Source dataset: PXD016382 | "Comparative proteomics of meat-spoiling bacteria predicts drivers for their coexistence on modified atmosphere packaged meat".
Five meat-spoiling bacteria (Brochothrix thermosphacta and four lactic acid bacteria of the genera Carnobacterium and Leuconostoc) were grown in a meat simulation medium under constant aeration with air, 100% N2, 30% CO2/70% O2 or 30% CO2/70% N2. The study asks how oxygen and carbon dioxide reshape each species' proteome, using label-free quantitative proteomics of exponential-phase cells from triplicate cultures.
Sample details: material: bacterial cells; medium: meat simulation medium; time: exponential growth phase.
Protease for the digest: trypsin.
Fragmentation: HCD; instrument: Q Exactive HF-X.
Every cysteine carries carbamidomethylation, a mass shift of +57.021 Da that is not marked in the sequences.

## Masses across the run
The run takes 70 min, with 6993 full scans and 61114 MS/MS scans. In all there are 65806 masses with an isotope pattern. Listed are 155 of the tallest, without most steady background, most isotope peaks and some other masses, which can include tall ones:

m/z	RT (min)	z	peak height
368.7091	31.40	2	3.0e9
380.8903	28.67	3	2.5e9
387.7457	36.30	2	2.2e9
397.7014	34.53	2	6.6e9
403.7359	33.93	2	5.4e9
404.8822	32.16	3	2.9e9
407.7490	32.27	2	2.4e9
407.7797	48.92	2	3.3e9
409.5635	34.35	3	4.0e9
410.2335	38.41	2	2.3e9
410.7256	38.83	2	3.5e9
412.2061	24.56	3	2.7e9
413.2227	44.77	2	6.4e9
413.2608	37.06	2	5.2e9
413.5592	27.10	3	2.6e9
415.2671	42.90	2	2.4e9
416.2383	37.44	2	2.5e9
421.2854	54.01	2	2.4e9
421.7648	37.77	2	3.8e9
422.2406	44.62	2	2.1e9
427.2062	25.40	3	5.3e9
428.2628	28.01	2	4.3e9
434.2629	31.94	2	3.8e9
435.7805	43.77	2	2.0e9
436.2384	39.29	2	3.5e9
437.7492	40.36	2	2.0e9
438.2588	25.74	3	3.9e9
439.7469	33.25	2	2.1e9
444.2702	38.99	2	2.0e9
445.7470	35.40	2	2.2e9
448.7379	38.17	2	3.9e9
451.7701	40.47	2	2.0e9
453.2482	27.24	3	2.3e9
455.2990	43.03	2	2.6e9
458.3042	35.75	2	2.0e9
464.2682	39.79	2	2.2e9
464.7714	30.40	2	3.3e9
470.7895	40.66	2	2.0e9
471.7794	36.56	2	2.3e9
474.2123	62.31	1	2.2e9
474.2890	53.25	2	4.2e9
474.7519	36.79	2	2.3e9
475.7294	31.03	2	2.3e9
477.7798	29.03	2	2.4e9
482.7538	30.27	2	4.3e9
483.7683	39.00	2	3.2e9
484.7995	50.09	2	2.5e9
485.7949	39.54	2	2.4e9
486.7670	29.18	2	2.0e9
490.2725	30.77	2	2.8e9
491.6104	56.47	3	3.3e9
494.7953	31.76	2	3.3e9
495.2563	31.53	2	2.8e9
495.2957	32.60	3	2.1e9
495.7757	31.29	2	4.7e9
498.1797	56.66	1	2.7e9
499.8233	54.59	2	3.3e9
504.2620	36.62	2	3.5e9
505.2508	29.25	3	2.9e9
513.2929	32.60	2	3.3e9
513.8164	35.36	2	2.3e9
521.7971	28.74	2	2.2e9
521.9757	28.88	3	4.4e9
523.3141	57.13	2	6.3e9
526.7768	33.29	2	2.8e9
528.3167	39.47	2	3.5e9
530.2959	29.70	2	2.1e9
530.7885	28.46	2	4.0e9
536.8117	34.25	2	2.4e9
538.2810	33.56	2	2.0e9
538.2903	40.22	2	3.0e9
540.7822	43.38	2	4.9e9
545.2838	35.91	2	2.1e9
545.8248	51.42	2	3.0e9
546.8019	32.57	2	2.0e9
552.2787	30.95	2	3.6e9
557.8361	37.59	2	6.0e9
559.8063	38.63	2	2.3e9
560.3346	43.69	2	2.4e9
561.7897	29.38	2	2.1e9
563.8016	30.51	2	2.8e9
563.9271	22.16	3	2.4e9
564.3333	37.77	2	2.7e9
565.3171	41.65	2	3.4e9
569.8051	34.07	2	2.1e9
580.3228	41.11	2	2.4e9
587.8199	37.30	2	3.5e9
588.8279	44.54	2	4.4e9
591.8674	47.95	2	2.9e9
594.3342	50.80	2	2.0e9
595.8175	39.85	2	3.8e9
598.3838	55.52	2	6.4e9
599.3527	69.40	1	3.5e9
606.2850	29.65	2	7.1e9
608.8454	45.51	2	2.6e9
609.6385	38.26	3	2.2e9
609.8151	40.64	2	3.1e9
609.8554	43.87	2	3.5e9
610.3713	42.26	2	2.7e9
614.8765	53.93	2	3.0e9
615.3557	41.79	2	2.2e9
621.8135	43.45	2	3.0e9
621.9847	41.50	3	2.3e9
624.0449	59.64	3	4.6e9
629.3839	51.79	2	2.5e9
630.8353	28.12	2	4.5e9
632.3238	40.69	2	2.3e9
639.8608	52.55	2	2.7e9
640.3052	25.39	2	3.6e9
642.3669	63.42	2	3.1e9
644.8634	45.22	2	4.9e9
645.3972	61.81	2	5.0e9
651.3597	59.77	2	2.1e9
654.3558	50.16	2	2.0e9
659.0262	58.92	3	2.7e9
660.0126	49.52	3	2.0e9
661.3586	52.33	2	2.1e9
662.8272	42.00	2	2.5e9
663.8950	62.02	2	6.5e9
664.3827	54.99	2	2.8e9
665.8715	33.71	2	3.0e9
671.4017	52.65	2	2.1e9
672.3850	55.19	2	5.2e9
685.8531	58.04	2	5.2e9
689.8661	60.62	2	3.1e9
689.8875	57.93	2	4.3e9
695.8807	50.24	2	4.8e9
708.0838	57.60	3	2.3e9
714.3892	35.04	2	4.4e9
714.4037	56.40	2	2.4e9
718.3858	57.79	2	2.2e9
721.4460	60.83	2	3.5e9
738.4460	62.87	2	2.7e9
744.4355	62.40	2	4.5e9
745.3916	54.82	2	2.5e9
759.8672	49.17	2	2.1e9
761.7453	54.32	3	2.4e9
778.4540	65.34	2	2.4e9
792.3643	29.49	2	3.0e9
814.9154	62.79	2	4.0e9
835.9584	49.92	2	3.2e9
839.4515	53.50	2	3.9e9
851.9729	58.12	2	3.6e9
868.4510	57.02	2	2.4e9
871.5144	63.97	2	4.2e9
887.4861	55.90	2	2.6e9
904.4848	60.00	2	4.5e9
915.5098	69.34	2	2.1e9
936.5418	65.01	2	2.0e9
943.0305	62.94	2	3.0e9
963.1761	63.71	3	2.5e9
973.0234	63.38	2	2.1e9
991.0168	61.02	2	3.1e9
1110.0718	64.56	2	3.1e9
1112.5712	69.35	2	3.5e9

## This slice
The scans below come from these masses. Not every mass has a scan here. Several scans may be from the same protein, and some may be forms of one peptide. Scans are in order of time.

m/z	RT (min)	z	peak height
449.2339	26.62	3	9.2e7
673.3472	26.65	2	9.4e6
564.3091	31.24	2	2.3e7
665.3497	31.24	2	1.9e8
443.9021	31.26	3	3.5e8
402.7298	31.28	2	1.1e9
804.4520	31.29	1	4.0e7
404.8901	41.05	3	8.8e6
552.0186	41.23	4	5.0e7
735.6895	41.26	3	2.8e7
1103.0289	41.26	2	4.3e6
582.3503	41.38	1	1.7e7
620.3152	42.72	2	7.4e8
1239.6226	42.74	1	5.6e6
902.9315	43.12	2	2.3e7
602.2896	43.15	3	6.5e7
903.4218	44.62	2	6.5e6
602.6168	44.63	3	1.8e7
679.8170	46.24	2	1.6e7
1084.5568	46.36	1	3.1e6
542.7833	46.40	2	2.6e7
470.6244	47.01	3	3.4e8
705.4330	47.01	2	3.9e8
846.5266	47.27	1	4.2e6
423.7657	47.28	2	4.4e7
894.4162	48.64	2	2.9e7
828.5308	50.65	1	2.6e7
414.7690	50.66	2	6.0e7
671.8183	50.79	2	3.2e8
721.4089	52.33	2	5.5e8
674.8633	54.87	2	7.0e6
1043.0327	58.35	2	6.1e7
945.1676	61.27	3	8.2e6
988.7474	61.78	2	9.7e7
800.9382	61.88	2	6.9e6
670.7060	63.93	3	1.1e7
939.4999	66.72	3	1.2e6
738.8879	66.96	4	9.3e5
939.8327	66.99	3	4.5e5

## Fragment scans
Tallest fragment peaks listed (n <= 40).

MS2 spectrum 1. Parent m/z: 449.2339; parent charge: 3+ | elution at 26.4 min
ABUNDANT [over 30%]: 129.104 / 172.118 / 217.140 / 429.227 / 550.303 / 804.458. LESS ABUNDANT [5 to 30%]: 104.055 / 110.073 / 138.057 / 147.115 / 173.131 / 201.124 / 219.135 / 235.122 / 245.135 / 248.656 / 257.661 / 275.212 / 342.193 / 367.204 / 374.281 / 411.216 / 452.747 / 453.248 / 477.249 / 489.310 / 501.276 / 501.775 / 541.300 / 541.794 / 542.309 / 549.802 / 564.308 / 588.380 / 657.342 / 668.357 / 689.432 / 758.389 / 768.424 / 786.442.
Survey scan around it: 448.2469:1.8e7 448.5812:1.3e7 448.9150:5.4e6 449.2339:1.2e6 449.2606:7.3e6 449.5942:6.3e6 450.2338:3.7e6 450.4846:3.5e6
Explained peaks:
* 104.055 = immonium M
* 147.115 = y1+
* 541.300 = y5+
* 564.308 = y10++
Putative peptide: AM(ox)SIEEKPEAPK (90%)
From: Glucose-1-phosphate thymidylyltransferase (rfbA, A0A2R7ZXY9)

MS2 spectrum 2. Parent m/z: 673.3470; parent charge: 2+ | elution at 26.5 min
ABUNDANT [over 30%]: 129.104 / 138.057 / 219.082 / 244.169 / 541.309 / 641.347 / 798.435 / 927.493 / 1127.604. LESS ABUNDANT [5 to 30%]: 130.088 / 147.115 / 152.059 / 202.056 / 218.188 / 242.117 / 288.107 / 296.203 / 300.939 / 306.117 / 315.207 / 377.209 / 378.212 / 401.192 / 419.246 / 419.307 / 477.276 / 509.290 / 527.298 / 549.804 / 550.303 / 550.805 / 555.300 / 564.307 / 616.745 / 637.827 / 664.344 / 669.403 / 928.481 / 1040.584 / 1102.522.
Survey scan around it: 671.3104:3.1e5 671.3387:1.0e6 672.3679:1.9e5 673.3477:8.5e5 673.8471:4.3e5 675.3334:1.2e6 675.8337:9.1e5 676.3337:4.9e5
The same neutral mass as scan 1, at another charge and at about the same time. The peaks in common include that scan's y1+, y5+ and y10++.
Explained peaks:
* 129.104 = y1-H2O+
* 130.088 = y1-NH3+
* 147.115 = y1+
* 219.082 = b2+
* 242.117 = b3-CH4SO+
* 244.169 = y2+
* 288.107 = b3-H2O+
* 306.117 = b3+
* 315.207 = y3+
* 401.192 = b4-H2O+
* 541.309 = y5+
* 555.300 = y10-H2O++
* 564.307 = y10++
* 637.827 = y11++
* 641.347 = prec-CH4SO++
* 664.344 = prec-H2O++
* 669.403 = y6+
* 927.493 = y8+
* 1040.584 = y9+
* 1102.522 = b10+
* 1127.604 = y10+
Putative peptide: AM(ox)SIEEKPEAPK (99%)
From: Glucose-1-phosphate thymidylyltransferase (rfbA, A0A2R7ZXY9)

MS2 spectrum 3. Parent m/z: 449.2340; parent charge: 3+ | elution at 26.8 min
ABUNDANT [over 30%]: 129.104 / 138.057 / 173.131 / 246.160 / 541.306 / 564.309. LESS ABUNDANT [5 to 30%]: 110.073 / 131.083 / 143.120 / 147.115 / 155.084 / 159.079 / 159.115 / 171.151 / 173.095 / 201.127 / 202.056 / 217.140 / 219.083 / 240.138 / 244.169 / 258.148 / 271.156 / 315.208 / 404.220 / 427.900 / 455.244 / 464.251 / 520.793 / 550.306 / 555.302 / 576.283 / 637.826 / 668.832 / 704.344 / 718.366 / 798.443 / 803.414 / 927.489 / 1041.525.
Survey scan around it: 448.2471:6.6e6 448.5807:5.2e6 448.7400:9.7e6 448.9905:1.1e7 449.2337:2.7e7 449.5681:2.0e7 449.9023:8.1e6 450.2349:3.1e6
Same precursor as scan 1 and at about the same time. Recurring here: that scan's y1+, y5+ and y10++.
Explained peaks:
* 129.104 = y1-H2O+
* 147.115 = y1+
* 155.084 = b2-CH4SO+
* 219.083 = b2+
* 244.169 = y2+
* 271.156 = y5++
* 315.208 = y3+
* 427.900 = prec-CH4SO+++
* 455.244 = y8-H2O++
* 464.251 = y8++
* 520.793 = y9++
* 541.306 = y5+
* 555.302 = y10-H2O++
* 564.309 = y10++
* 637.826 = y11++
* 798.443 = y7+
* 927.489 = y8+
Putative peptide: AM(ox)SIEEKPEAPK (99%)
From: Glucose-1-phosphate thymidylyltransferase (rfbA, A0A2R7ZXY9)

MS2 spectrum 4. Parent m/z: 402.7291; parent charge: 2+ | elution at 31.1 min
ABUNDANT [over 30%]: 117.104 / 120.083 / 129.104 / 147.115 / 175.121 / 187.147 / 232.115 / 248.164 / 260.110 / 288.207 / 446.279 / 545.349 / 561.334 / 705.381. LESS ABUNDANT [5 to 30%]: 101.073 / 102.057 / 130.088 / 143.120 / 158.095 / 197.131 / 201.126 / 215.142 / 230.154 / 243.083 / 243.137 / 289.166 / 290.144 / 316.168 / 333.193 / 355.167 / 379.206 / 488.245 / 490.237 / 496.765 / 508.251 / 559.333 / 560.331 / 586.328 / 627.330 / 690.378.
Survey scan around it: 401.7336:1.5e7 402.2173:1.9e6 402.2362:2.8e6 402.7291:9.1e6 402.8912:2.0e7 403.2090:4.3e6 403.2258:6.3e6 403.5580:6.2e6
Explained peaks:
* 158.095 = y1-NH3+
* 175.121 = y1+
* 232.115 = a2+
* 260.110 = b2+
* 316.168 = y3-NH3+
* 333.193 = y3+
* 446.279 = y4+
* 545.349 = y5+
* 705.381 = y6+
Putative peptide: VCVITGR (99%)
From: Large ribosomal subunit protein bL28 (rpmB, A0A2R8A0N1)

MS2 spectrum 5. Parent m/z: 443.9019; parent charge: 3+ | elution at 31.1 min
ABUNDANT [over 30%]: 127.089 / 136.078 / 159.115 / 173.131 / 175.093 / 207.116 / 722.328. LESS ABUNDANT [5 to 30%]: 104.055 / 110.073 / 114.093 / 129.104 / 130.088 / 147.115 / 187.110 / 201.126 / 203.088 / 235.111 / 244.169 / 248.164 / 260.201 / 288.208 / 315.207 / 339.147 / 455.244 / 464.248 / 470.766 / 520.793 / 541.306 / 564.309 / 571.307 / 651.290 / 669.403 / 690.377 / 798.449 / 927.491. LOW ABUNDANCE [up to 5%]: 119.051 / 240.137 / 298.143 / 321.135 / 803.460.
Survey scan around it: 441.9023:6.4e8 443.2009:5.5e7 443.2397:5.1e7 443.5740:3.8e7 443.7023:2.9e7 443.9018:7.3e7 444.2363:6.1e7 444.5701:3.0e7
Relative to scan 2, this peptide measures about 16.00 Da lighter. The peaks in common include that scan's y1+, y2+, y3+, y5+, y6+, y8+ and y10++. Shifted by that mass: scan 2's b2+ to 203.088.
Explained peaks:
* 104.055 = immonium M
* 129.104 = y1-H2O+
* 130.088 = y1-NH3+
* 147.115 = y1+
* 175.093 = a2+
* 203.088 = b2+
* 244.169 = y2+
* 298.143 = int. PEA
* 315.207 = y3+
* 455.244 = y8-H2O++
* 464.248 = y8++
* 520.793 = y9++
* 541.306 = y5+
* 564.309 = y10++
* 669.403 = y6+
* 798.449 = y7+
* 927.491 = y8+
Putative peptide: AMSIEEKPEAPK (99%)
From: Glucose-1-phosphate thymidylyltransferase (rfbA, A0A2R7ZXY9)

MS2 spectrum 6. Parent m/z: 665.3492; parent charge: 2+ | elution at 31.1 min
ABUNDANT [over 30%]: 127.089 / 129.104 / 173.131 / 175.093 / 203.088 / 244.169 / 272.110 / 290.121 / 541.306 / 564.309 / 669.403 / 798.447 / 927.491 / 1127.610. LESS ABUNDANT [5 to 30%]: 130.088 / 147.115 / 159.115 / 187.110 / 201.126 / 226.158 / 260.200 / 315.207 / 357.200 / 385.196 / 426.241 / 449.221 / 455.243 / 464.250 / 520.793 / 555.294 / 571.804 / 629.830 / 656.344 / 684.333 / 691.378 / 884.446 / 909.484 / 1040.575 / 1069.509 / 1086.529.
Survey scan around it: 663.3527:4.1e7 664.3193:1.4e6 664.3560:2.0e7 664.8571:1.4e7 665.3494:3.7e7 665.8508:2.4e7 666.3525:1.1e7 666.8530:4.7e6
Same neutral mass as scan 5, at another charge and at about the same time. The peaks in common include that scan's y3+, y5+, y6+, y7+, y8+, y8++, y9++ and y10++.
Explained peaks:
* 129.104 = y1-H2O+
* 130.088 = y1-NH3+
* 147.115 = y1+
* 173.131 = int. SI-CO
* 175.093 = a2+
* 201.126 = int. SI
* 203.088 = b2+
* 226.158 = y2-H2O+
* 244.169 = y2+
* 272.110 = b3-H2O+
* 290.121 = b3+
* 315.207 = y3+
* 385.196 = b4-H2O+
* 426.241 = y4-H2O+
* 455.243 = y8-H2O++
* 464.250 = y8++
* 520.793 = y9++
* 541.306 = y5+
* 564.309 = y10++
* 629.830 = y11++
* 656.344 = prec-H2O++
* 669.403 = y6+
* 798.447 = y7+
* 909.484 = y8-H2O+
* 927.491 = y8+
* 1040.575 = y9+
* 1069.509 = b10-NH3+
* 1086.529 = b10+
* 1127.610 = y10+
Putative peptide: AMSIEEKPEAPK (99%)
From: Glucose-1-phosphate thymidylyltransferase (rfbA, A0A2R7ZXY9)

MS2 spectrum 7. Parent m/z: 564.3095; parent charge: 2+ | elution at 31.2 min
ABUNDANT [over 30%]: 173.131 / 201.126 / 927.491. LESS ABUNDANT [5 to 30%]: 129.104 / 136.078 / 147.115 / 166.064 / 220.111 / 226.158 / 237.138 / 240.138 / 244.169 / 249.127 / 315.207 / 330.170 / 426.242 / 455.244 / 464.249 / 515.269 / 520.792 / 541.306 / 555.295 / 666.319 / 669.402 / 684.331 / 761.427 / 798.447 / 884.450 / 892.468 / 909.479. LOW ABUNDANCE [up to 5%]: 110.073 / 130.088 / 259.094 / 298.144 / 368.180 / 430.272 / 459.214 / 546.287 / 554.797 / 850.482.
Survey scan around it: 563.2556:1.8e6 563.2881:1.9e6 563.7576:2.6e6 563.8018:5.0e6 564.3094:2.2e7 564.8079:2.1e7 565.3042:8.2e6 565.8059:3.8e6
Compared with scan 6, this peptide measures about 202.08 Da lighter. The two peak together, so the shorter may have broken off the longer in the ion source. The peaks in common include scan 6's y2+, y3+, y5+, y6+, y7+, y8+, y8++ and y9++. Moved by the same mass: scan 6's b10+ to 884.450 (b8+ here).
Explained peaks:
* 129.104 = y1-H2O+
* 130.088 = y1-NH3+
* 147.115 = y1+
* 173.131 = a2+
* 201.126 = b2+
* 226.158 = y2-H2O+
* 244.169 = y2+
* 259.094 = int. EE
* 298.144 = int. PEA
* 315.207 = y3+
* 330.170 = b3+
* 426.242 = y4-H2O+
* 455.244 = y8-H2O++
* 459.214 = b4+
* 464.249 = y8++
* 520.792 = y9++
* 541.306 = y5+
* 669.402 = y6+
* 798.447 = y7+
* 884.450 = b8+
* 909.479 = y8-H2O+
* 927.491 = y8+
Putative peptide: SIEEKPEAPK (99%)
From: Glucose-1-phosphate thymidylyltransferase (rfbA, A0A2R7ZXY9)

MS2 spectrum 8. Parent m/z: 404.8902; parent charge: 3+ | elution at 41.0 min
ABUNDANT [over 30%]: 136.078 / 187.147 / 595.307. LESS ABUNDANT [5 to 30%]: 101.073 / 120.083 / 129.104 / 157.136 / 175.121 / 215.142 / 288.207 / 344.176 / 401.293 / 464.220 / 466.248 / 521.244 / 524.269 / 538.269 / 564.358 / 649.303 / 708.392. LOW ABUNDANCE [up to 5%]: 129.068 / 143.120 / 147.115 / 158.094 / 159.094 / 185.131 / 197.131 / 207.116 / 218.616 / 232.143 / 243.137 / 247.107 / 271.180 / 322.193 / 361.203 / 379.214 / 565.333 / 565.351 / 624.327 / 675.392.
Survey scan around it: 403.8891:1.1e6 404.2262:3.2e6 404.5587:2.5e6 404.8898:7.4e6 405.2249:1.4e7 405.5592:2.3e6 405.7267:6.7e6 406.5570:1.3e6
Explained peaks:
* 101.073 = immonium Q
* 136.078 = immonium Y
* 158.094 = y1-NH3+
* 175.121 = y1+
* 271.180 = y2-NH3+
* 288.207 = y2+
* 401.293 = y3+
* 464.220 = b4+
* 521.244 = b5+
* 564.358 = y4+
* 649.303 = b6+
* 675.392 = y5-NH3+
Putative peptide: KN(deam)GYGQYLLR (98%)
From: Glucose-1-phosphate thymidylyltransferase (rfbA, A0A2R7ZXY9)

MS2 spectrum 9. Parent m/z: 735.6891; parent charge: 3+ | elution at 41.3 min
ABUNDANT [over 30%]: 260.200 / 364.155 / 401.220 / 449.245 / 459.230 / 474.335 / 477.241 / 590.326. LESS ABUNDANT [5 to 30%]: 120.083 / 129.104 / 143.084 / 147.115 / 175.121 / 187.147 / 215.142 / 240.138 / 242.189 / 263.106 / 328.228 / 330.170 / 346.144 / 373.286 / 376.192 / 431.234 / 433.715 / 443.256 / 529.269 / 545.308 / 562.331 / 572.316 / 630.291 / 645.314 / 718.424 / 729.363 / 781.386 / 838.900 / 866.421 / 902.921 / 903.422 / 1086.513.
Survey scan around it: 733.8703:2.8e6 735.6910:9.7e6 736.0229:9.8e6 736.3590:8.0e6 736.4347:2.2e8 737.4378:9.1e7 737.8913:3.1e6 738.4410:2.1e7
Explained peaks:
* 120.083 = immonium F
* 143.084 = b2+
* 175.121 = y1+
* 401.220 = y3+
* 433.715 = y7++
* 529.269 = b5+
* 630.291 = y5+
* 645.314 = y17+++
* 729.363 = y6+
* 781.386 = y14++
* 838.900 = y15++
* 866.421 = y7+
* 902.921 = b17++
* 903.422 = y16++
* 1086.513 = y9+
Putative peptide: AAEKEN(deam)GATVFGYHVNDPER (98%)
From: Glucose-1-phosphate thymidylyltransferase (rfbA, A0A2R7ZXY9)

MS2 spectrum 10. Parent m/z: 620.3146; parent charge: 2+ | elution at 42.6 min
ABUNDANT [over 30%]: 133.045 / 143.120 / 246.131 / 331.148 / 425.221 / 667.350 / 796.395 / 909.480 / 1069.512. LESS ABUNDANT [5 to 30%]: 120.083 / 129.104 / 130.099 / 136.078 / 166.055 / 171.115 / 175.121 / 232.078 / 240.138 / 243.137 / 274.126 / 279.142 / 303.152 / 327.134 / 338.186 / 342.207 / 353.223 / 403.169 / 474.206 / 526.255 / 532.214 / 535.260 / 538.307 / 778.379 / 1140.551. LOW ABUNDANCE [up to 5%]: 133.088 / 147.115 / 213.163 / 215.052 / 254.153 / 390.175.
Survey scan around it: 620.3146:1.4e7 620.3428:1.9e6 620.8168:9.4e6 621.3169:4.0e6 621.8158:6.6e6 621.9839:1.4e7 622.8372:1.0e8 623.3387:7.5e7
Explained peaks:
* 133.045 = immonium C(cam)
* 136.078 = immonium Y
* 143.120 = a2+
* 171.115 = b2+
* 175.121 = y1+
* 232.078 = int. AC
* 243.137 = int. LE
* 246.131 = int. CL-CO
* 274.126 = int. CL
* 303.152 = a3+
* 331.148 = b3+
* 338.186 = y2+
* 403.169 = int. CLE
* 425.221 = y3+
* 474.206 = int. ACLE
* 526.255 = y8-H2O++
* 532.214 = int. CLEE
* 535.260 = y8++
* 538.307 = y4+
* 667.350 = y5+
* 778.379 = y6-H2O+
* 796.395 = y6+
* 909.480 = y7+
* 1069.512 = y8+
* 1140.551 = y9+
Putative peptide: VACLEEISYR (99%)
From: Glucose-1-phosphate thymidylyltransferase (rfbA, A0A2R7ZXY9)

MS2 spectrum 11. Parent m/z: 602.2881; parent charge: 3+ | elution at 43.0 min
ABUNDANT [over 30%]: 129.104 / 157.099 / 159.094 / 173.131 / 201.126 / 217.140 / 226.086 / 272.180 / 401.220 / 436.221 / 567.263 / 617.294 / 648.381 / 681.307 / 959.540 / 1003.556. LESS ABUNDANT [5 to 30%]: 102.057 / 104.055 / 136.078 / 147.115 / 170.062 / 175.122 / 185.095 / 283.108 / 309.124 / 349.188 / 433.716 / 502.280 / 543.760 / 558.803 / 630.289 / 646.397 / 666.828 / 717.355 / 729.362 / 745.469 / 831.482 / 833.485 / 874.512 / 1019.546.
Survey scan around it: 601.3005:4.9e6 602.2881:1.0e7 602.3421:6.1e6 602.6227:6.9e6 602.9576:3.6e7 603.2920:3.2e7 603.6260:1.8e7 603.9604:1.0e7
Relative to scan 9, this peptide measures about 400.20 Da lighter. The peaks in common include scan 9's y1+, y3+, y5+, y6+ and y7++.
Explained peaks:
* 102.057 = a1+
* 136.078 = immonium Y
* 175.122 = y1+
* 226.086 = b2-H2O+
* 283.108 = b3-H2O+
* 401.220 = y3+
* 433.716 = y7++
* 543.760 = y9++
* 617.294 = y10++
* 630.289 = y5+
* 666.828 = y11++
* 717.355 = y12++
* 729.362 = y6+
Putative peptide: ENGATVFGYHVNDPER (99%)
From: Glucose-1-phosphate thymidylyltransferase (rfbA, A0A2R7ZXY9)

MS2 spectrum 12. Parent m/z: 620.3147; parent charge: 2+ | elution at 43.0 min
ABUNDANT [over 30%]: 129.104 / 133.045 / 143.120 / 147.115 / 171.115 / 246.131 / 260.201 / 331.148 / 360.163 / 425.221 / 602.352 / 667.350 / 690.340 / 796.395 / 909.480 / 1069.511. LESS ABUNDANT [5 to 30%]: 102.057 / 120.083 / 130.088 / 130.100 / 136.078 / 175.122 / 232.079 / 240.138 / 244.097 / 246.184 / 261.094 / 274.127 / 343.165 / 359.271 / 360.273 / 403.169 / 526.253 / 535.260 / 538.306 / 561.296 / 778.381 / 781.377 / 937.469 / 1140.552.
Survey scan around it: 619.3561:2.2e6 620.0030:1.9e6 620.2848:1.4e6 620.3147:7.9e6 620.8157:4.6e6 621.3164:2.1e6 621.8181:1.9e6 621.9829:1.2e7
The same precursor as scan 10 and at about the same time. Shared peaks include that scan's y3+, y4+, y5+, y6+, y7+, y8+, y8++ and y9+.
Explained peaks:
* 102.057 = immonium E
* 133.045 = immonium C(cam)
* 136.078 = immonium Y
* 143.120 = a2+
* 171.115 = b2+
* 175.122 = y1+
* 232.079 = int. AC
* 246.131 = int. CL-CO
* 274.127 = int. CL
* 331.148 = b3+
* 403.169 = int. CLE
* 425.221 = y3+
* 526.253 = y8-H2O++
* 535.260 = y8++
* 538.306 = y4+
* 667.350 = y5+
* 778.381 = y6-H2O+
* 796.395 = y6+
* 909.480 = y7+
* 1069.511 = y8+
* 1140.552 = y9+
Putative peptide: VACLEEISYR (99%)
From: Glucose-1-phosphate thymidylyltransferase (rfbA, A0A2R7ZXY9)

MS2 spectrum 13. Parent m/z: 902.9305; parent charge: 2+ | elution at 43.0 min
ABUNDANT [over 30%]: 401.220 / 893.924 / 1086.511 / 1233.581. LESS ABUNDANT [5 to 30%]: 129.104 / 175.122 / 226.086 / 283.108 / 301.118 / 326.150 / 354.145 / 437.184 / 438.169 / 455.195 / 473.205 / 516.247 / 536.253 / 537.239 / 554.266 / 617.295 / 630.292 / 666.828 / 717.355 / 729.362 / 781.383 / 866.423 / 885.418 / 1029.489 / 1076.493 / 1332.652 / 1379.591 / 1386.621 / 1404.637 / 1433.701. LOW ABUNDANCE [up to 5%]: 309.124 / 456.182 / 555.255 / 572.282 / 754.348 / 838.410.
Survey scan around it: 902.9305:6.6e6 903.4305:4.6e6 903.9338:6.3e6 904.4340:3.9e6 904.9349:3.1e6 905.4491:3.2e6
The same neutral mass as scan 11, in a different charge state and at about the same time. Shared peaks include scan 11's y1+, y3+, y5+, y6+, y10++, y11++ and y12++.
Explained peaks:
* 175.122 = y1+
* 226.086 = b2-H2O+
* 283.108 = b3-H2O+
* 301.118 = b3+
* 354.145 = b4-H2O+
* 401.220 = y3+
* 455.195 = b5-H2O+
* 456.182 = b5-NH3+
* 473.205 = b5+
* 516.247 = y4+
* 554.266 = b6-H2O+
* 617.295 = y10++
* 630.292 = y5+
* 666.828 = y11++
* 717.355 = y12++
* 729.362 = y6+
* 781.383 = y14++
* 838.410 = y15++
* 866.423 = y7+
* 893.924 = prec-H2O++
* 1029.489 = y8+
* 1076.493 = b10+
* 1086.511 = y9+
* 1233.581 = y10+
* 1332.652 = y11+
* 1386.621 = b13-H2O+
* 1404.637 = b13+
* 1433.701 = y12+
Putative peptide: ENGATVFGYHVNDPER (99%)
From: Glucose-1-phosphate thymidylyltransferase (rfbA, A0A2R7ZXY9)

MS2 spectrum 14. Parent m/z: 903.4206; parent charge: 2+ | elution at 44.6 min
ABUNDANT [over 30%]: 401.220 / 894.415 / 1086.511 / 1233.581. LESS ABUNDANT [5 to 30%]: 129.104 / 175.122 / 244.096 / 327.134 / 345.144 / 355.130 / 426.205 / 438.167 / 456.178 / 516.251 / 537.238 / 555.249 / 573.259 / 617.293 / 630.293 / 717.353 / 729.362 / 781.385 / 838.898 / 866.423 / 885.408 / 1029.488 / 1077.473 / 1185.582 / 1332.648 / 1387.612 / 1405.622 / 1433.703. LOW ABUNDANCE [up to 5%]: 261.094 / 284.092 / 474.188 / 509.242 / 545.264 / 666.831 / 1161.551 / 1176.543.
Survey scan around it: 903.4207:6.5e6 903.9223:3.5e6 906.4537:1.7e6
Compared with scan 13, the neutral mass is about 0.98 Da heavier. Recurring here: that scan's y9+, y10+, y10++, y11+, y11++, y12+, y12++ and y14++. Shifted by that mass, divided by the ion's charge: scan 13's b5+ to 474.188, b10+ to 1077.473, b13+ to 1405.622, y15++ to 838.898.
Explained peaks:
* 175.122 = y1+
* 244.096 = int. N(deam)GA
* 284.092 = b3-H2O+
* 327.134 = int. NDP
* 345.144 = int. N(deam)GAT
* 355.130 = b4-H2O+
* 401.220 = y3+
* 426.205 = int. VNDP
* 456.178 = b5-H2O+
* 474.188 = b5+
* 516.251 = y4+
* 545.264 = a6+
* 555.249 = b6-H2O+
* 573.259 = b6+
* 617.293 = y10++
* 630.293 = y5+
* 666.831 = y11++
* 717.353 = y12++
* 729.362 = y6+
* 781.385 = y14++
* 838.898 = y15++
* 866.423 = y7+
* 894.415 = prec-H2O++
* 1029.488 = y8+
* 1077.473 = b10+
* 1086.511 = y9+
* 1176.543 = b11+
* 1233.581 = y10+
* 1332.648 = y11+
* 1387.612 = b13-H2O+
* 1405.622 = b13+
* 1433.703 = y12+
Putative peptide: EN(deam)GATVFGYHVNDPER (98%)
From: Glucose-1-phosphate thymidylyltransferase (rfbA, A0A2R7ZXY9)

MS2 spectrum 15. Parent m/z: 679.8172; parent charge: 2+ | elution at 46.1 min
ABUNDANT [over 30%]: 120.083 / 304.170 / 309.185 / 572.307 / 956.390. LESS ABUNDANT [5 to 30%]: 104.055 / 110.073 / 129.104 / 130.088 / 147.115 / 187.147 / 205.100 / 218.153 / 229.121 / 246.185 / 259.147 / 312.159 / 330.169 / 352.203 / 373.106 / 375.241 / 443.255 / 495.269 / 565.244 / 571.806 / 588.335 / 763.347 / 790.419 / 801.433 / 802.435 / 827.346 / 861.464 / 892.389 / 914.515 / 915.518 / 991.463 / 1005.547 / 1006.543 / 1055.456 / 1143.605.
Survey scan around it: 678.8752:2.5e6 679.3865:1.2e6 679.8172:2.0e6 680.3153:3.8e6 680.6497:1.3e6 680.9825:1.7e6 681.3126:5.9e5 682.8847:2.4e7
Explained peaks:
* 104.055 = immonium M
* 120.083 = immonium F
* 205.100 = b2+
* 304.170 = b3+
* 565.244 = y4+
* 763.347 = y6-CH4SO+
* 827.346 = y6+
* 892.389 = y7-CH4SO+
* 956.390 = y7+
* 991.463 = y8-CH4SO+
* 1055.456 = y8+
Putative peptide: FGVVEFDENM(ox)R (99%)
From: Glucose-1-phosphate thymidylyltransferase (rfbA, A0A2R7ZXY9)

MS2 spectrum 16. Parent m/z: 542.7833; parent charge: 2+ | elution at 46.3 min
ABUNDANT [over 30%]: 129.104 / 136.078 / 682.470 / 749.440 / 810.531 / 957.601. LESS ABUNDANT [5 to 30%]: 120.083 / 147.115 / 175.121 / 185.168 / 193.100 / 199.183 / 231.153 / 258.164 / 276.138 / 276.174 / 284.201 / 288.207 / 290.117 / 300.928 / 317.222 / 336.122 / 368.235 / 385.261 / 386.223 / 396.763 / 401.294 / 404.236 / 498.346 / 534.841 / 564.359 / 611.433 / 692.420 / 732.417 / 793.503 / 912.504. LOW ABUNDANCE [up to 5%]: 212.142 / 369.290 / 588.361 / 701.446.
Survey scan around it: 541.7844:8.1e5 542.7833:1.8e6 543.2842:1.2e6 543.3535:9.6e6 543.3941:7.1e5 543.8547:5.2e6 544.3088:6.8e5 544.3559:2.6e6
Against scan 8, this peptide measures about 128.10 Da lighter. Recurring here: scan 8's y1+, y2+, y3+ and y4+. Shifted by that mass: scan 8's b4+ to 336.122 (b3+ here).
Explained peaks:
* 136.078 = immonium Y
* 175.121 = y1+
* 288.207 = y2+
* 336.122 = b3+
* 401.294 = y3+
* 564.359 = y4+
* 692.420 = y5+
* 732.417 = y6-NH3+
* 749.440 = y6+
* 912.504 = y7+
Putative peptide: N(deam)GYGQYLLR (98%)
From: Glucose-1-phosphate thymidylyltransferase (rfbA, A0A2R7ZXY9)

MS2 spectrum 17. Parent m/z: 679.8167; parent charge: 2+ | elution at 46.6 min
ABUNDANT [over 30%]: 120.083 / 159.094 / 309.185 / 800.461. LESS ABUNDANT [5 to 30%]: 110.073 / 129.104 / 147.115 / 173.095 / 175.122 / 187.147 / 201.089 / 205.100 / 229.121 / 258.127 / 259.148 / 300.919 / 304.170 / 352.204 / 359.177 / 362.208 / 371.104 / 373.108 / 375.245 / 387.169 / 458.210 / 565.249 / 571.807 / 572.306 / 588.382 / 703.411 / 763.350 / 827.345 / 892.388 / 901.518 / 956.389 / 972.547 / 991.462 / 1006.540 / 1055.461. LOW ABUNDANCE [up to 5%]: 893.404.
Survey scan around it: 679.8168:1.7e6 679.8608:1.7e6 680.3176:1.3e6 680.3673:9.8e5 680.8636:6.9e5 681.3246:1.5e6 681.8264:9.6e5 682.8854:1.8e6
The same precursor as scan 15 and at about the same time. Shared peaks include that scan's b2+, b3+, y4+, y6+, y7+ and y8+.
Explained peaks:
* 120.083 = immonium F
* 175.122 = y1+
* 205.100 = b2+
* 304.170 = b3+
* 565.249 = y4+
* 763.350 = y6-CH4SO+
* 827.345 = y6+
* 892.388 = y7-CH4SO+
* 956.389 = y7+
* 991.462 = y8-CH4SO+
* 1055.461 = y8+
Putative peptide: FGVVEFDENM(ox)R (99%)
From: Glucose-1-phosphate thymidylyltransferase (rfbA, A0A2R7ZXY9)

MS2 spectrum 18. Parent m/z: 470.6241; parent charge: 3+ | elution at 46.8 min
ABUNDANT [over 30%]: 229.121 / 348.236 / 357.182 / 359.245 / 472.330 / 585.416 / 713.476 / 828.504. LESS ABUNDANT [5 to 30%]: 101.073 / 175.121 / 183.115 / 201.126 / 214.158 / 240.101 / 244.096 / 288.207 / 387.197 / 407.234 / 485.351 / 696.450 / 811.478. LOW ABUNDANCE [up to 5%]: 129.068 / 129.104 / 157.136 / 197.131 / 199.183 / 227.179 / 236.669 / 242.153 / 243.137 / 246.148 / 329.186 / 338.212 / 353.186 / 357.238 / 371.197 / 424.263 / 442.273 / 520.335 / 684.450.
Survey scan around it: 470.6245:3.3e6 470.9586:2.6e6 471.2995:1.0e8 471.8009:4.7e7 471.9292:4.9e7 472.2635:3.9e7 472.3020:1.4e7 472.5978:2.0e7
Explained peaks:
* 240.101 = b2-H2O+
* 353.186 = b3-H2O+
* 371.197 = b3+
* 485.351 = y4+
* 520.335 = y9++
* 684.450 = y6+
Putative peptide: EQLLELAQPLKK (90%)
From: Glucose-1-phosphate thymidylyltransferase (rfbA, A0A2R7ZXY9)

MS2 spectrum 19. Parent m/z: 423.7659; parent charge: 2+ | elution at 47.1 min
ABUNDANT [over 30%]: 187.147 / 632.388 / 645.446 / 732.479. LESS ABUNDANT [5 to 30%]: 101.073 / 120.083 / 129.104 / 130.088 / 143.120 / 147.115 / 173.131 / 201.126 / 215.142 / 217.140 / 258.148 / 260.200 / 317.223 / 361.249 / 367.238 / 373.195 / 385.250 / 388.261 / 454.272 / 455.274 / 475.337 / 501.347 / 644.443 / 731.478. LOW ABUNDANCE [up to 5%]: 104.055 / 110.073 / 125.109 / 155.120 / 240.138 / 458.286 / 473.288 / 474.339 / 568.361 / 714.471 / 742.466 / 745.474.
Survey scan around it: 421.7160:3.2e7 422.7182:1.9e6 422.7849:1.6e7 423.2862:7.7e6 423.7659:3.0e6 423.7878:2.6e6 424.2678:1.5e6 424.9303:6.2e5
Explained peaks:
* 104.055 = immonium M
* 129.104 = y1-H2O+
* 130.088 = y1-NH3+
* 147.115 = y1+
* 187.147 = a2+
* 215.142 = b2+
* 260.200 = y2+
* 317.223 = y3+
* 373.195 = int. MLAG
* 388.261 = y4+
* 501.347 = y5+
* 632.388 = y6+
* 745.474 = y7+
Putative peptide: TLMLAGIK (99%)
From: Glucose-1-phosphate thymidylyltransferase (rfbA, A0A2R7ZXY9)

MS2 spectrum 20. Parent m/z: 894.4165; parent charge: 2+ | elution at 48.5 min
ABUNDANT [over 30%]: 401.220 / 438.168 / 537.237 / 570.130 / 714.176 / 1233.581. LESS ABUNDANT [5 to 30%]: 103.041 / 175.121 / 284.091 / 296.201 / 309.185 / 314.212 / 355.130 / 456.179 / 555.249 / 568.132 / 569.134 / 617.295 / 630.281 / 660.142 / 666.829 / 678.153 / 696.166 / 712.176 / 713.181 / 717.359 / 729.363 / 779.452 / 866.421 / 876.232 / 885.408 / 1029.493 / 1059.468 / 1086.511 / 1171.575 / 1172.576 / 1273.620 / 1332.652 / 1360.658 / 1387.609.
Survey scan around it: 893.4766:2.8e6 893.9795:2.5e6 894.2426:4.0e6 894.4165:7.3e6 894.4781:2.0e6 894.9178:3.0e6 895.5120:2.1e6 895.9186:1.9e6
Relative to scan 11, this peptide measures about 17.02 Da lighter. Recurring here: that scan's y1+, y3+, y6+, y10++, y11++ and y12++.
Explained peaks:
* 175.121 = y1+
* 284.091 = b3+
* 355.130 = b4+
* 401.220 = y3+
* 438.168 = b5-H2O+
* 456.179 = b5+
* 537.237 = b6-H2O+
* 555.249 = b6+
* 617.295 = y10++
* 666.829 = y11++
* 717.359 = y12++
* 729.363 = y6+
* 866.421 = y7+
* 885.408 = prec-H2O++
* 1029.493 = y8+
* 1059.468 = b10+
* 1086.511 = y9+
* 1233.581 = y10+
* 1332.652 = y11+
* 1387.609 = b13+
Putative peptide: EN(-nh3)GATVFGYHVNDPER (70%)
From: Glucose-1-phosphate thymidylyltransferase (rfbA, A0A2R7ZXY9), if the peptide is right

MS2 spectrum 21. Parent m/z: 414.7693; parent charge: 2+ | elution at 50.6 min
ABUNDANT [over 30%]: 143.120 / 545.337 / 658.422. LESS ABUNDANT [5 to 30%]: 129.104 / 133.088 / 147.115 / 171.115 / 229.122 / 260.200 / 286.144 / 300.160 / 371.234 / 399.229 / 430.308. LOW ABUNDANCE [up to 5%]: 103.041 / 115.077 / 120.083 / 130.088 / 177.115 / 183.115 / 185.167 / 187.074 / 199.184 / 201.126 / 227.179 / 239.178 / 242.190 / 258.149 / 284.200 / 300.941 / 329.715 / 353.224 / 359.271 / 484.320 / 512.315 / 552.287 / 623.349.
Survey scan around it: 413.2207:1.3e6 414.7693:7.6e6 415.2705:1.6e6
Explained peaks:
* 129.104 = y1-H2O+
* 130.088 = y1-NH3+
* 143.120 = a2+
* 147.115 = y1+
* 171.115 = b2+
* 187.074 = int. DA
* 199.184 = int. LI-CO
* 201.126 = int. ID-CO
* 227.179 = int. LI
* 229.122 = int. ID
* 242.190 = y2-H2O+
* 260.200 = y2+
* 284.200 = b3+
* 286.144 = int. DAV
* 300.160 = int. IDA
* 329.715 = y6++
* 359.271 = y3+
* 371.234 = a4+
* 399.229 = b4+
* 430.308 = y4+
* 545.337 = y5+
* 658.422 = y6+
Putative peptide: GLIDAVIK (99%)
From: DUF3013 family protein (MX635_05715, A0A2R8A0K2)

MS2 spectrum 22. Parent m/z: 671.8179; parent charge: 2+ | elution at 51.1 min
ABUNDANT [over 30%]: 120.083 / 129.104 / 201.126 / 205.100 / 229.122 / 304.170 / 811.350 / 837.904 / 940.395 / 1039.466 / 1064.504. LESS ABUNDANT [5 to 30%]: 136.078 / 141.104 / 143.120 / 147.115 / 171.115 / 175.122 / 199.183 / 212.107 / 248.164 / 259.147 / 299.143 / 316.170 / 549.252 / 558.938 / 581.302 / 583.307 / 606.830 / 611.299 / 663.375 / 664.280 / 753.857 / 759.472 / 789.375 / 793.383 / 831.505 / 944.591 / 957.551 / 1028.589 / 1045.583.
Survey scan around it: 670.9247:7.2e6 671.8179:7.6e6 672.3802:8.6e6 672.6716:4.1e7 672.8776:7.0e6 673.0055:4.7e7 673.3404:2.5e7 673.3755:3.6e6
Against scan 17, the neutral mass is about 16.00 Da lighter. Recurring here: scan 17's b2+, b3+ and y1+. Moved by the same mass: that scan's y4+ to 549.252, y6+ to 811.350, y7+ to 940.395, y8+ to 1039.466.
Explained peaks:
* 120.083 = immonium F
* 175.122 = y1+
* 205.100 = b2+
* 304.170 = b3+
* 549.252 = y4+
* 664.280 = y5+
* 811.350 = y6+
* 940.395 = y7+
* 1039.466 = y8+
Putative peptide: FGVVEFDENMR (99%)
From: Glucose-1-phosphate thymidylyltransferase (rfbA, A0A2R7ZXY9)

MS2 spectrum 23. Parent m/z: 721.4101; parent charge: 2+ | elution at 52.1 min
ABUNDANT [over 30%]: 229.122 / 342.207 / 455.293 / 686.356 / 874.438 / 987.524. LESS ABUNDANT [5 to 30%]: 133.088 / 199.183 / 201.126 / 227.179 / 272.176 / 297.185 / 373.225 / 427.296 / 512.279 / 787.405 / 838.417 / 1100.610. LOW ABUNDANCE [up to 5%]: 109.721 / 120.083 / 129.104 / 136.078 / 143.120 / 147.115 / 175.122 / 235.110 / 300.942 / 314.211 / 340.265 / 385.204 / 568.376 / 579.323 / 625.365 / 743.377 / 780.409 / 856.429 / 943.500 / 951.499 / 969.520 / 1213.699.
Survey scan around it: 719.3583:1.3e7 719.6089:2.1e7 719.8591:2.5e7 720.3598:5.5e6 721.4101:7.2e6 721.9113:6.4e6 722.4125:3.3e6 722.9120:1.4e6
Explained peaks:
* 175.122 = y1+
* 199.183 = int. IL-CO
* 201.126 = a2+
* 227.179 = int. IL
* 229.122 = b2+
* 272.176 = y2+
* 314.211 = a3+
* 340.265 = int. ILI
* 342.207 = b3+
* 373.225 = y3+
* 385.204 = y7-H2O++
* 427.296 = a4+
* 455.293 = b4+
* 568.376 = b5+
* 686.356 = y6+
* 787.405 = y7+
* 856.429 = y8-H2O+
* 874.438 = y8+
* 969.520 = y9-H2O+
* 987.524 = y9+
* 1100.610 = y10+
* 1213.699 = y11+
Putative peptide: DILIISTPTDTPR (99%)
From: Glucose-1-phosphate thymidylyltransferase (rfbA, A0A2R7ZXY9)

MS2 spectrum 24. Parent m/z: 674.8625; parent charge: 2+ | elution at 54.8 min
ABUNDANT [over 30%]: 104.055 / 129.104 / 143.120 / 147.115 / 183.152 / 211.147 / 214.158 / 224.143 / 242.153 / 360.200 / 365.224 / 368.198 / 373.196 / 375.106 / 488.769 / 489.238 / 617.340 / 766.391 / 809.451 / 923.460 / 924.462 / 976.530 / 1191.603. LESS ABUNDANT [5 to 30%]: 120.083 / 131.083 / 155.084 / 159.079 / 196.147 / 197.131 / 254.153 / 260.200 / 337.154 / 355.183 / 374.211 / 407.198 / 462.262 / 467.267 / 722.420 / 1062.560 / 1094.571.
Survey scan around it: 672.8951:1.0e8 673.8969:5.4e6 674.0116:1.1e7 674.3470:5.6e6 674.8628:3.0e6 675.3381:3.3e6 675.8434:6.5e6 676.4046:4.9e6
Explained peaks:
* 104.055 = immonium M
* 214.158 = a2+
* 224.143 = b2-H2O+
* 242.153 = b2+
* 355.183 = b3-H2O+
* 360.200 = y3+
* 373.196 = b3+
* 374.211 = int. PIY
* 407.198 = int. YDK
* 488.769 = y8++
* 489.238 = int. PIYD
* 617.340 = int. PIYDK
* 766.391 = y6+
* 976.530 = y8+
Putative peptide: QLMPIYDKPMI (75%)
From: Glucose-1-phosphate thymidylyltransferase (rfbA, A0A2R7ZXY9), if the peptide is right

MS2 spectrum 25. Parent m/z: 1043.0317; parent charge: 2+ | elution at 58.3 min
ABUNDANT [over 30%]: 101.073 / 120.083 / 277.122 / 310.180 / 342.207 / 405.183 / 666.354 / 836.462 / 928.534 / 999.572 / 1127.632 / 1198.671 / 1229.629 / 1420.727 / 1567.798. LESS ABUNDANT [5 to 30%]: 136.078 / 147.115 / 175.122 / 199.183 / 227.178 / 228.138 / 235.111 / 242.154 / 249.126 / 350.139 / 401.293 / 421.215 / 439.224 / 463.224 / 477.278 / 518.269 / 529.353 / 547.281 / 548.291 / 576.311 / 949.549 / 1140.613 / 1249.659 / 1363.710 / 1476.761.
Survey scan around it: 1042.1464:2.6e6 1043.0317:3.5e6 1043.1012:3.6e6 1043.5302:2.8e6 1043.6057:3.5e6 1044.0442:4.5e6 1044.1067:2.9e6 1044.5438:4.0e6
Explained peaks:
* 101.073 = immonium Q
* 120.083 = immonium F
* 136.078 = immonium Y
* 147.115 = y1+
* 228.138 = int. LN
* 242.154 = int. QL
* 249.126 = a2+
* 277.122 = b2+
* 310.180 = y2+
* 405.183 = b3+
* 421.215 = y3-H2O+
* 439.224 = y3+
* 518.269 = b4+
* 666.354 = y5+
* 836.462 = y7+
* 949.549 = y8+
* 1249.659 = y11+
* 1363.710 = y12+
* 1420.727 = y13+
* 1567.798 = y14+
Putative peptide: FEQLFGNGNELGLNIEYK (99%)
From: Glucose-1-phosphate thymidylyltransferase (rfbA, A0A2R7ZXY9)

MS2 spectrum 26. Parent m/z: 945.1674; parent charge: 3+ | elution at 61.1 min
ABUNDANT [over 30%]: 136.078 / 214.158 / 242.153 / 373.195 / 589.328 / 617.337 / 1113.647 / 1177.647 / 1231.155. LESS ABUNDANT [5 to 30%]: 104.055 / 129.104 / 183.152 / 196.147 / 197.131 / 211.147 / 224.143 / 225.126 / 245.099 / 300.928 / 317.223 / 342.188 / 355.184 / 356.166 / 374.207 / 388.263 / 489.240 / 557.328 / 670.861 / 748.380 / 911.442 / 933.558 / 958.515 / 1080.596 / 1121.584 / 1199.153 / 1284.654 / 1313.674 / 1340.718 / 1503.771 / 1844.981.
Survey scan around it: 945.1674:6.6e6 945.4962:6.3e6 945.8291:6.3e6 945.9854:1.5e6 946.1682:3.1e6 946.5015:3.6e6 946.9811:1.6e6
Explained peaks:
* 104.055 = immonium M
* 129.104 = y1-H2O+
* 136.078 = immonium Y
* 183.152 = int. PI-CO
* 211.147 = int. PI
* 214.158 = a2+
* 224.143 = b2-H2O+
* 225.126 = b2-NH3+
* 242.153 = b2+
* 245.099 = int. PM(ox)
* 317.223 = y3+
* 342.188 = int. LMP
* 355.184 = b3-H2O+
* 356.166 = b3-NH3+
* 373.195 = b3+
* 388.263 = y4+
* 489.240 = int. PIYD
* 557.328 = y11-CH4SO++
* 589.328 = y11++
* 617.337 = int. PIYDK
* 670.861 = y12++
* 933.558 = y9+
* 1080.596 = y10+
* 1113.647 = y11-CH4SO+
* 1177.647 = y11+
* 1199.153 = y21-CH4SO++
* 1231.155 = y21++
* 1313.674 = b11-NH3+
* 1340.718 = y12+
* 1503.771 = y13+
Putative peptide: QLMPIYDKPMIYYPM(ox)STLMLAGIK (85%); else QLMPIYDKPMIYYPMSTLM(ox)LAGIK (5%)
From: Glucose-1-phosphate thymidylyltransferase (rfbA, A0A2R7ZXY9)

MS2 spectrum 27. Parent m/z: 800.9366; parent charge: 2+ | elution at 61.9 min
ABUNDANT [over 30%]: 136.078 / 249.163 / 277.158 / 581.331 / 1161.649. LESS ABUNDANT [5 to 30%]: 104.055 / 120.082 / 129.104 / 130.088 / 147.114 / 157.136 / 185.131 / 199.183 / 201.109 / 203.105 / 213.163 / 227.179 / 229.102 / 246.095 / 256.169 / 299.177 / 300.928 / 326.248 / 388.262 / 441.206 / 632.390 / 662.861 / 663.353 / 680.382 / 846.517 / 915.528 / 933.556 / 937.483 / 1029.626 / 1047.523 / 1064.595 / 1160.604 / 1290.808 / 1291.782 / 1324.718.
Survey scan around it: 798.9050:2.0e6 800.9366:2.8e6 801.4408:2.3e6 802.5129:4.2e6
Against scan 19, this peptide measures about 754.34 Da heavier. Recurring here: scan 19's y1+, y4+ and y6+.
Explained peaks:
* 104.055 = immonium M
* 129.104 = y1-H2O+
* 130.088 = y1-NH3+
* 136.078 = immonium Y
* 147.114 = y1+
* 157.136 = int. LA-CO
* 185.131 = int. LA
* 201.109 = int. PM-CO
* 229.102 = int. PM
* 249.163 = a2+
* 277.158 = b2+
* 388.262 = y4+
* 581.331 = y11++
* 632.390 = y6+
* 662.861 = y12++
* 846.517 = y8+
* 933.556 = y9+
* 1064.595 = y10+
* 1161.649 = y11+
* 1324.718 = y12+
Putative peptide: IYYPMSTLMLAGIK (99%)
From: Glucose-1-phosphate thymidylyltransferase (rfbA, A0A2R7ZXY9)

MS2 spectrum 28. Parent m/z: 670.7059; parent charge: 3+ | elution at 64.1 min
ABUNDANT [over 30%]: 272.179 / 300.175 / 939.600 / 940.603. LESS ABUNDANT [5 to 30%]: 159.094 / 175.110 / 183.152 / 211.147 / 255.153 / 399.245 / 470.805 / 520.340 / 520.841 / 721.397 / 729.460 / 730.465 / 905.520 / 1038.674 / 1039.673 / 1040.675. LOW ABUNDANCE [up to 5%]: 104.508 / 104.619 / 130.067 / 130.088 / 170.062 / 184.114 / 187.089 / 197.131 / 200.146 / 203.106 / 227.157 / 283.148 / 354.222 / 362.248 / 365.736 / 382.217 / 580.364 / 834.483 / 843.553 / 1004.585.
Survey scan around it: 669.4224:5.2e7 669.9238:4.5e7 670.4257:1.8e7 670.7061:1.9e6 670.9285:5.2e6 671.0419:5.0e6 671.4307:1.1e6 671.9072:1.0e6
Explained peaks:
* 130.088 = y1-NH3+
* 175.110 = a2+
* 203.106 = b2+
* 362.248 = y3+
* 721.397 = y6+
* 834.483 = y7+
* 905.520 = y8+
* 1004.585 = y9+
Putative peptide: TTLDLADYLVAIPFDSKK (90%)
From: DUF3013 family protein (MX635_05715, A0A2R8A0K2)

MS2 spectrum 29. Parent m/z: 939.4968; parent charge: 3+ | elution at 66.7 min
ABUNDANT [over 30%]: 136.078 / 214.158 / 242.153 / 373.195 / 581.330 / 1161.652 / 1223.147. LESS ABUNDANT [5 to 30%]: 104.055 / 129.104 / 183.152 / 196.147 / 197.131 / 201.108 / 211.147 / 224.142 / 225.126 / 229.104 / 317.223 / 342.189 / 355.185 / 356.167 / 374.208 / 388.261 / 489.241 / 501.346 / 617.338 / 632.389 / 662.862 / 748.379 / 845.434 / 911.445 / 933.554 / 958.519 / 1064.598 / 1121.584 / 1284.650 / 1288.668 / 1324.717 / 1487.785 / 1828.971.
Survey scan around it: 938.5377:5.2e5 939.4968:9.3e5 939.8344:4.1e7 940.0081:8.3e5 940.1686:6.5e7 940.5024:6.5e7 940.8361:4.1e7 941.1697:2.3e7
Explained peaks:
* 104.055 = immonium M
* 129.104 = y1-H2O+
* 136.078 = immonium Y
* 183.152 = int. PI-CO
* 197.131 = a2+
* 201.108 = int. PM-CO
* 211.147 = int. PI
* 225.126 = b2+
* 229.104 = int. PM
* 242.153 = int. LAG
* 317.223 = y3+
* 342.189 = int. PMI
* 373.195 = int. MLAG
* 388.261 = y4+
* 489.241 = int. PIYD
* 501.346 = y5+
* 581.330 = y11++
* 617.338 = int. PIYDK
* 632.389 = y6+
* 662.862 = y12++
* 933.554 = y9+
* 1064.598 = y10+
* 1161.652 = y11+
* 1223.147 = y21++
* 1324.717 = y12+
* 1487.785 = y13+
* 1828.971 = y16+
Putative peptide: (pyro)-QLM(ox)PIYDKPMIYYPMSTLMLAGIK (50%); else (pyro)-QLMPIYDKPM(ox)IYYPMSTLMLAGIK (40%)
From: Glucose-1-phosphate thymidylyltransferase (rfbA, A0A2R7ZXY9)

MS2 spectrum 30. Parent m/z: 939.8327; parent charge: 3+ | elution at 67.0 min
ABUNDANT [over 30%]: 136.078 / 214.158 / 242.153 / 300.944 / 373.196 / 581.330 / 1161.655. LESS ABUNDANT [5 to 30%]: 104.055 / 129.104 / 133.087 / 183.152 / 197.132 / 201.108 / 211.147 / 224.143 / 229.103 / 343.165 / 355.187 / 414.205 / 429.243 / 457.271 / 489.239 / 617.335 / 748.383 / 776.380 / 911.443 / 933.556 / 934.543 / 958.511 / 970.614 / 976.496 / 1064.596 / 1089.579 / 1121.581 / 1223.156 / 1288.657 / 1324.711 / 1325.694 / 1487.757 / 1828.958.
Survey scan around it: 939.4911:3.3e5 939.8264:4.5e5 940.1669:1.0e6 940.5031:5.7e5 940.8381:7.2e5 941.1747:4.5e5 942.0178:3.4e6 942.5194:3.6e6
Against scan 26, this peptide measures about 16.00 Da lighter. Shared peaks include scan 26's b2+, b3+ and y9+. Moved by the same mass, divided by the ion's charge: scan 26's y10+ to 1064.596, y11+ to 1161.655, y11++ to 581.330, y12+ to 1324.711, y21++ to 1223.156.
Explained peaks:
* 104.055 = immonium M
* 129.104 = y1-H2O+
* 136.078 = immonium Y
* 183.152 = int. PI-CO
* 201.108 = int. MP-CO
* 211.147 = int. PI
* 214.158 = a2+
* 224.143 = b2-H2O+
* 229.103 = int. MP
* 242.153 = b2+
* 355.187 = b3-H2O+
* 373.196 = b3+
* 489.239 = int. PIYD
* 581.330 = y11++
* 617.335 = int. PIYDK
* 933.556 = y9+
* 1064.596 = y10+
* 1161.655 = y11+
* 1223.156 = y21++
* 1288.657 = y22++
* 1324.711 = y12+
* 1828.958 = y16+
Putative peptide: QLMPIYDKPMIYYPMSTLMLAGIK (90%)
From: Glucose-1-phosphate thymidylyltransferase (rfbA, A0A2R7ZXY9)

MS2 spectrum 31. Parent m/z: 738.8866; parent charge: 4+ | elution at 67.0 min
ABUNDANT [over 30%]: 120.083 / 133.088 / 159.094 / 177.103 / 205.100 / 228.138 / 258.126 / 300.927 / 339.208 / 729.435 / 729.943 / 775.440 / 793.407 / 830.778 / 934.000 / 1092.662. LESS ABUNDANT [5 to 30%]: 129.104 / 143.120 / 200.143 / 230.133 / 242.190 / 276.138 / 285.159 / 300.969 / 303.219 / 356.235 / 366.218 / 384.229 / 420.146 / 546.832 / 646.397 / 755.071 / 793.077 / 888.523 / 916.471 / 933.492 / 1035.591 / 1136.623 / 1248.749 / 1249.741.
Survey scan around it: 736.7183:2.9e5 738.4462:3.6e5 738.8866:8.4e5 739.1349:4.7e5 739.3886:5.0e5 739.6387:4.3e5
Explained peaks:
* 120.083 = immonium F
* 159.094 = immonium W
* 177.103 = a2+
* 205.100 = b2+
* 258.126 = b3-H2O+
* 276.138 = b3+
* 303.219 = y2+
* 646.397 = y5+
* 775.440 = y6+
* 793.077 = y21+++
* 793.407 = y21+++ iso1
* 830.778 = y22+++
* 888.523 = y7+
* 916.471 = y24+++
* 933.492 = y16++
* 934.000 = y16++ iso1
* 1035.591 = y8+
* 1136.623 = y9+
Putative peptide: GFAWLDTGTHESLLEASTFIETIEKR via the M+1 peak (90%)
From: Glucose-1-phosphate thymidylyltransferase (rfbA, A0A2R7ZXY9)

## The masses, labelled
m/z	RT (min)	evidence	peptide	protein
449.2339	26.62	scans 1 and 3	AM(ox)SIEEKPEAPK	rfbA
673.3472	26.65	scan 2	AM(ox)SIEEKPEAPK	rfbA
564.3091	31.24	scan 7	SIEEKPEAPK	rfbA
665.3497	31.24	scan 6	AMSIEEKPEAPK	rfbA
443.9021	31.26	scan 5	AMSIEEKPEAPK	rfbA
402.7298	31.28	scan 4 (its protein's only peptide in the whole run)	VCVITGR	rpmB (rests on one peptide)
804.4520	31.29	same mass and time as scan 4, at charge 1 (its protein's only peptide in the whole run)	VCVITGR	rpmB (rests on one peptide)
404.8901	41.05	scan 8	KN(deam)GYGQYLLR	rfbA
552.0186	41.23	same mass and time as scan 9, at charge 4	AAEKEN(deam)GATVFGYHVNDPER	rfbA
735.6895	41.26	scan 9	AAEKEN(deam)GATVFGYHVNDPER	rfbA
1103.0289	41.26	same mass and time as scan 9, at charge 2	AAEKEN(deam)GATVFGYHVNDPER	rfbA
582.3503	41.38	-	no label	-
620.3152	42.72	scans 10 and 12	VACLEEISYR	rfbA
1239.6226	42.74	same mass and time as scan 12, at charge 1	VACLEEISYR	rfbA
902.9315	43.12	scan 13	ENGATVFGYHVNDPER	rfbA
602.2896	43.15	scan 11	ENGATVFGYHVNDPER	rfbA
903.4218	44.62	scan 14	EN(deam)GATVFGYHVNDPER	rfbA
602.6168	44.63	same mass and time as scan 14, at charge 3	EN(deam)GATVFGYHVNDPER	rfbA
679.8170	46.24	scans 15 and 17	FGVVEFDENM(ox)R	rfbA
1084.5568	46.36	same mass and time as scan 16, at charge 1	N(deam)GYGQYLLR	rfbA
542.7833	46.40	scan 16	N(deam)GYGQYLLR	rfbA
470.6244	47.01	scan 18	EQLLELAQPLKK	rfbA
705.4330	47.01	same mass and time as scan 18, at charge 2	EQLLELAQPLKK	rfbA
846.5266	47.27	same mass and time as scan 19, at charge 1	TLMLAGIK	rfbA
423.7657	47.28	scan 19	TLMLAGIK	rfbA
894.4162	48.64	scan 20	EN(-nh3)GATVFGYHVNDPER (uncertain)	rfbA, if the peptide is right
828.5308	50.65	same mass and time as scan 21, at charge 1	GLIDAVIK	DUF3013 family protein (A0A2R8A0K2)
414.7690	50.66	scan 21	GLIDAVIK	DUF3013 family protein (A0A2R8A0K2)
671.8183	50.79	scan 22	FGVVEFDENMR	rfbA
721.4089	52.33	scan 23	DILIISTPTDTPR	rfbA
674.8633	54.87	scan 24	QLMPIYDKPMI (uncertain)	rfbA, if the peptide is right
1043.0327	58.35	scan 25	FEQLFGNGNELGLNIEYK	rfbA
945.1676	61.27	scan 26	QLMPIYDKPMIYYPM(ox)STLMLAGIK (site uncertain)	rfbA
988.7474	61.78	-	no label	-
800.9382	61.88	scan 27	IYYPMSTLMLAGIK	rfbA
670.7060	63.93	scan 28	TTLDLADYLVAIPFDSKK	DUF3013 family protein (A0A2R8A0K2)
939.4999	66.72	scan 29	(pyro)-QLM(ox)PIYDKPMIYYPMSTLMLAGIK (site uncertain)	rfbA
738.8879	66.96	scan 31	GFAWLDTGTHESLLEASTFIETIEKR via the M+1 peak	rfbA
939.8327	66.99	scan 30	QLMPIYDKPMIYYPMSTLMLAGIK	rfbA

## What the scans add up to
- Scans 1, 2, 3, 5, 6, 7, 8, 9, 10, 11, 12, 13, 14, 15, 16, 17, 18, 19, 22, 23, 25, 26, 27, 29, 30 and 31: 15 peptides of Glucose-1-phosphate thymidylyltransferase (rfbA, A0A2R7ZXY9). These scans cover residues 24-78, 123-165, 218-243, 248-257 and 264-284 of its 290 residues. Scans 20 and 24 may belong here too.
- Scans 21 and 28: 2 peptides of DUF3013 family protein (MX635_05715, A0A2R8A0K2). These scans cover residues 78-95 and 100-107 of its 164 residues.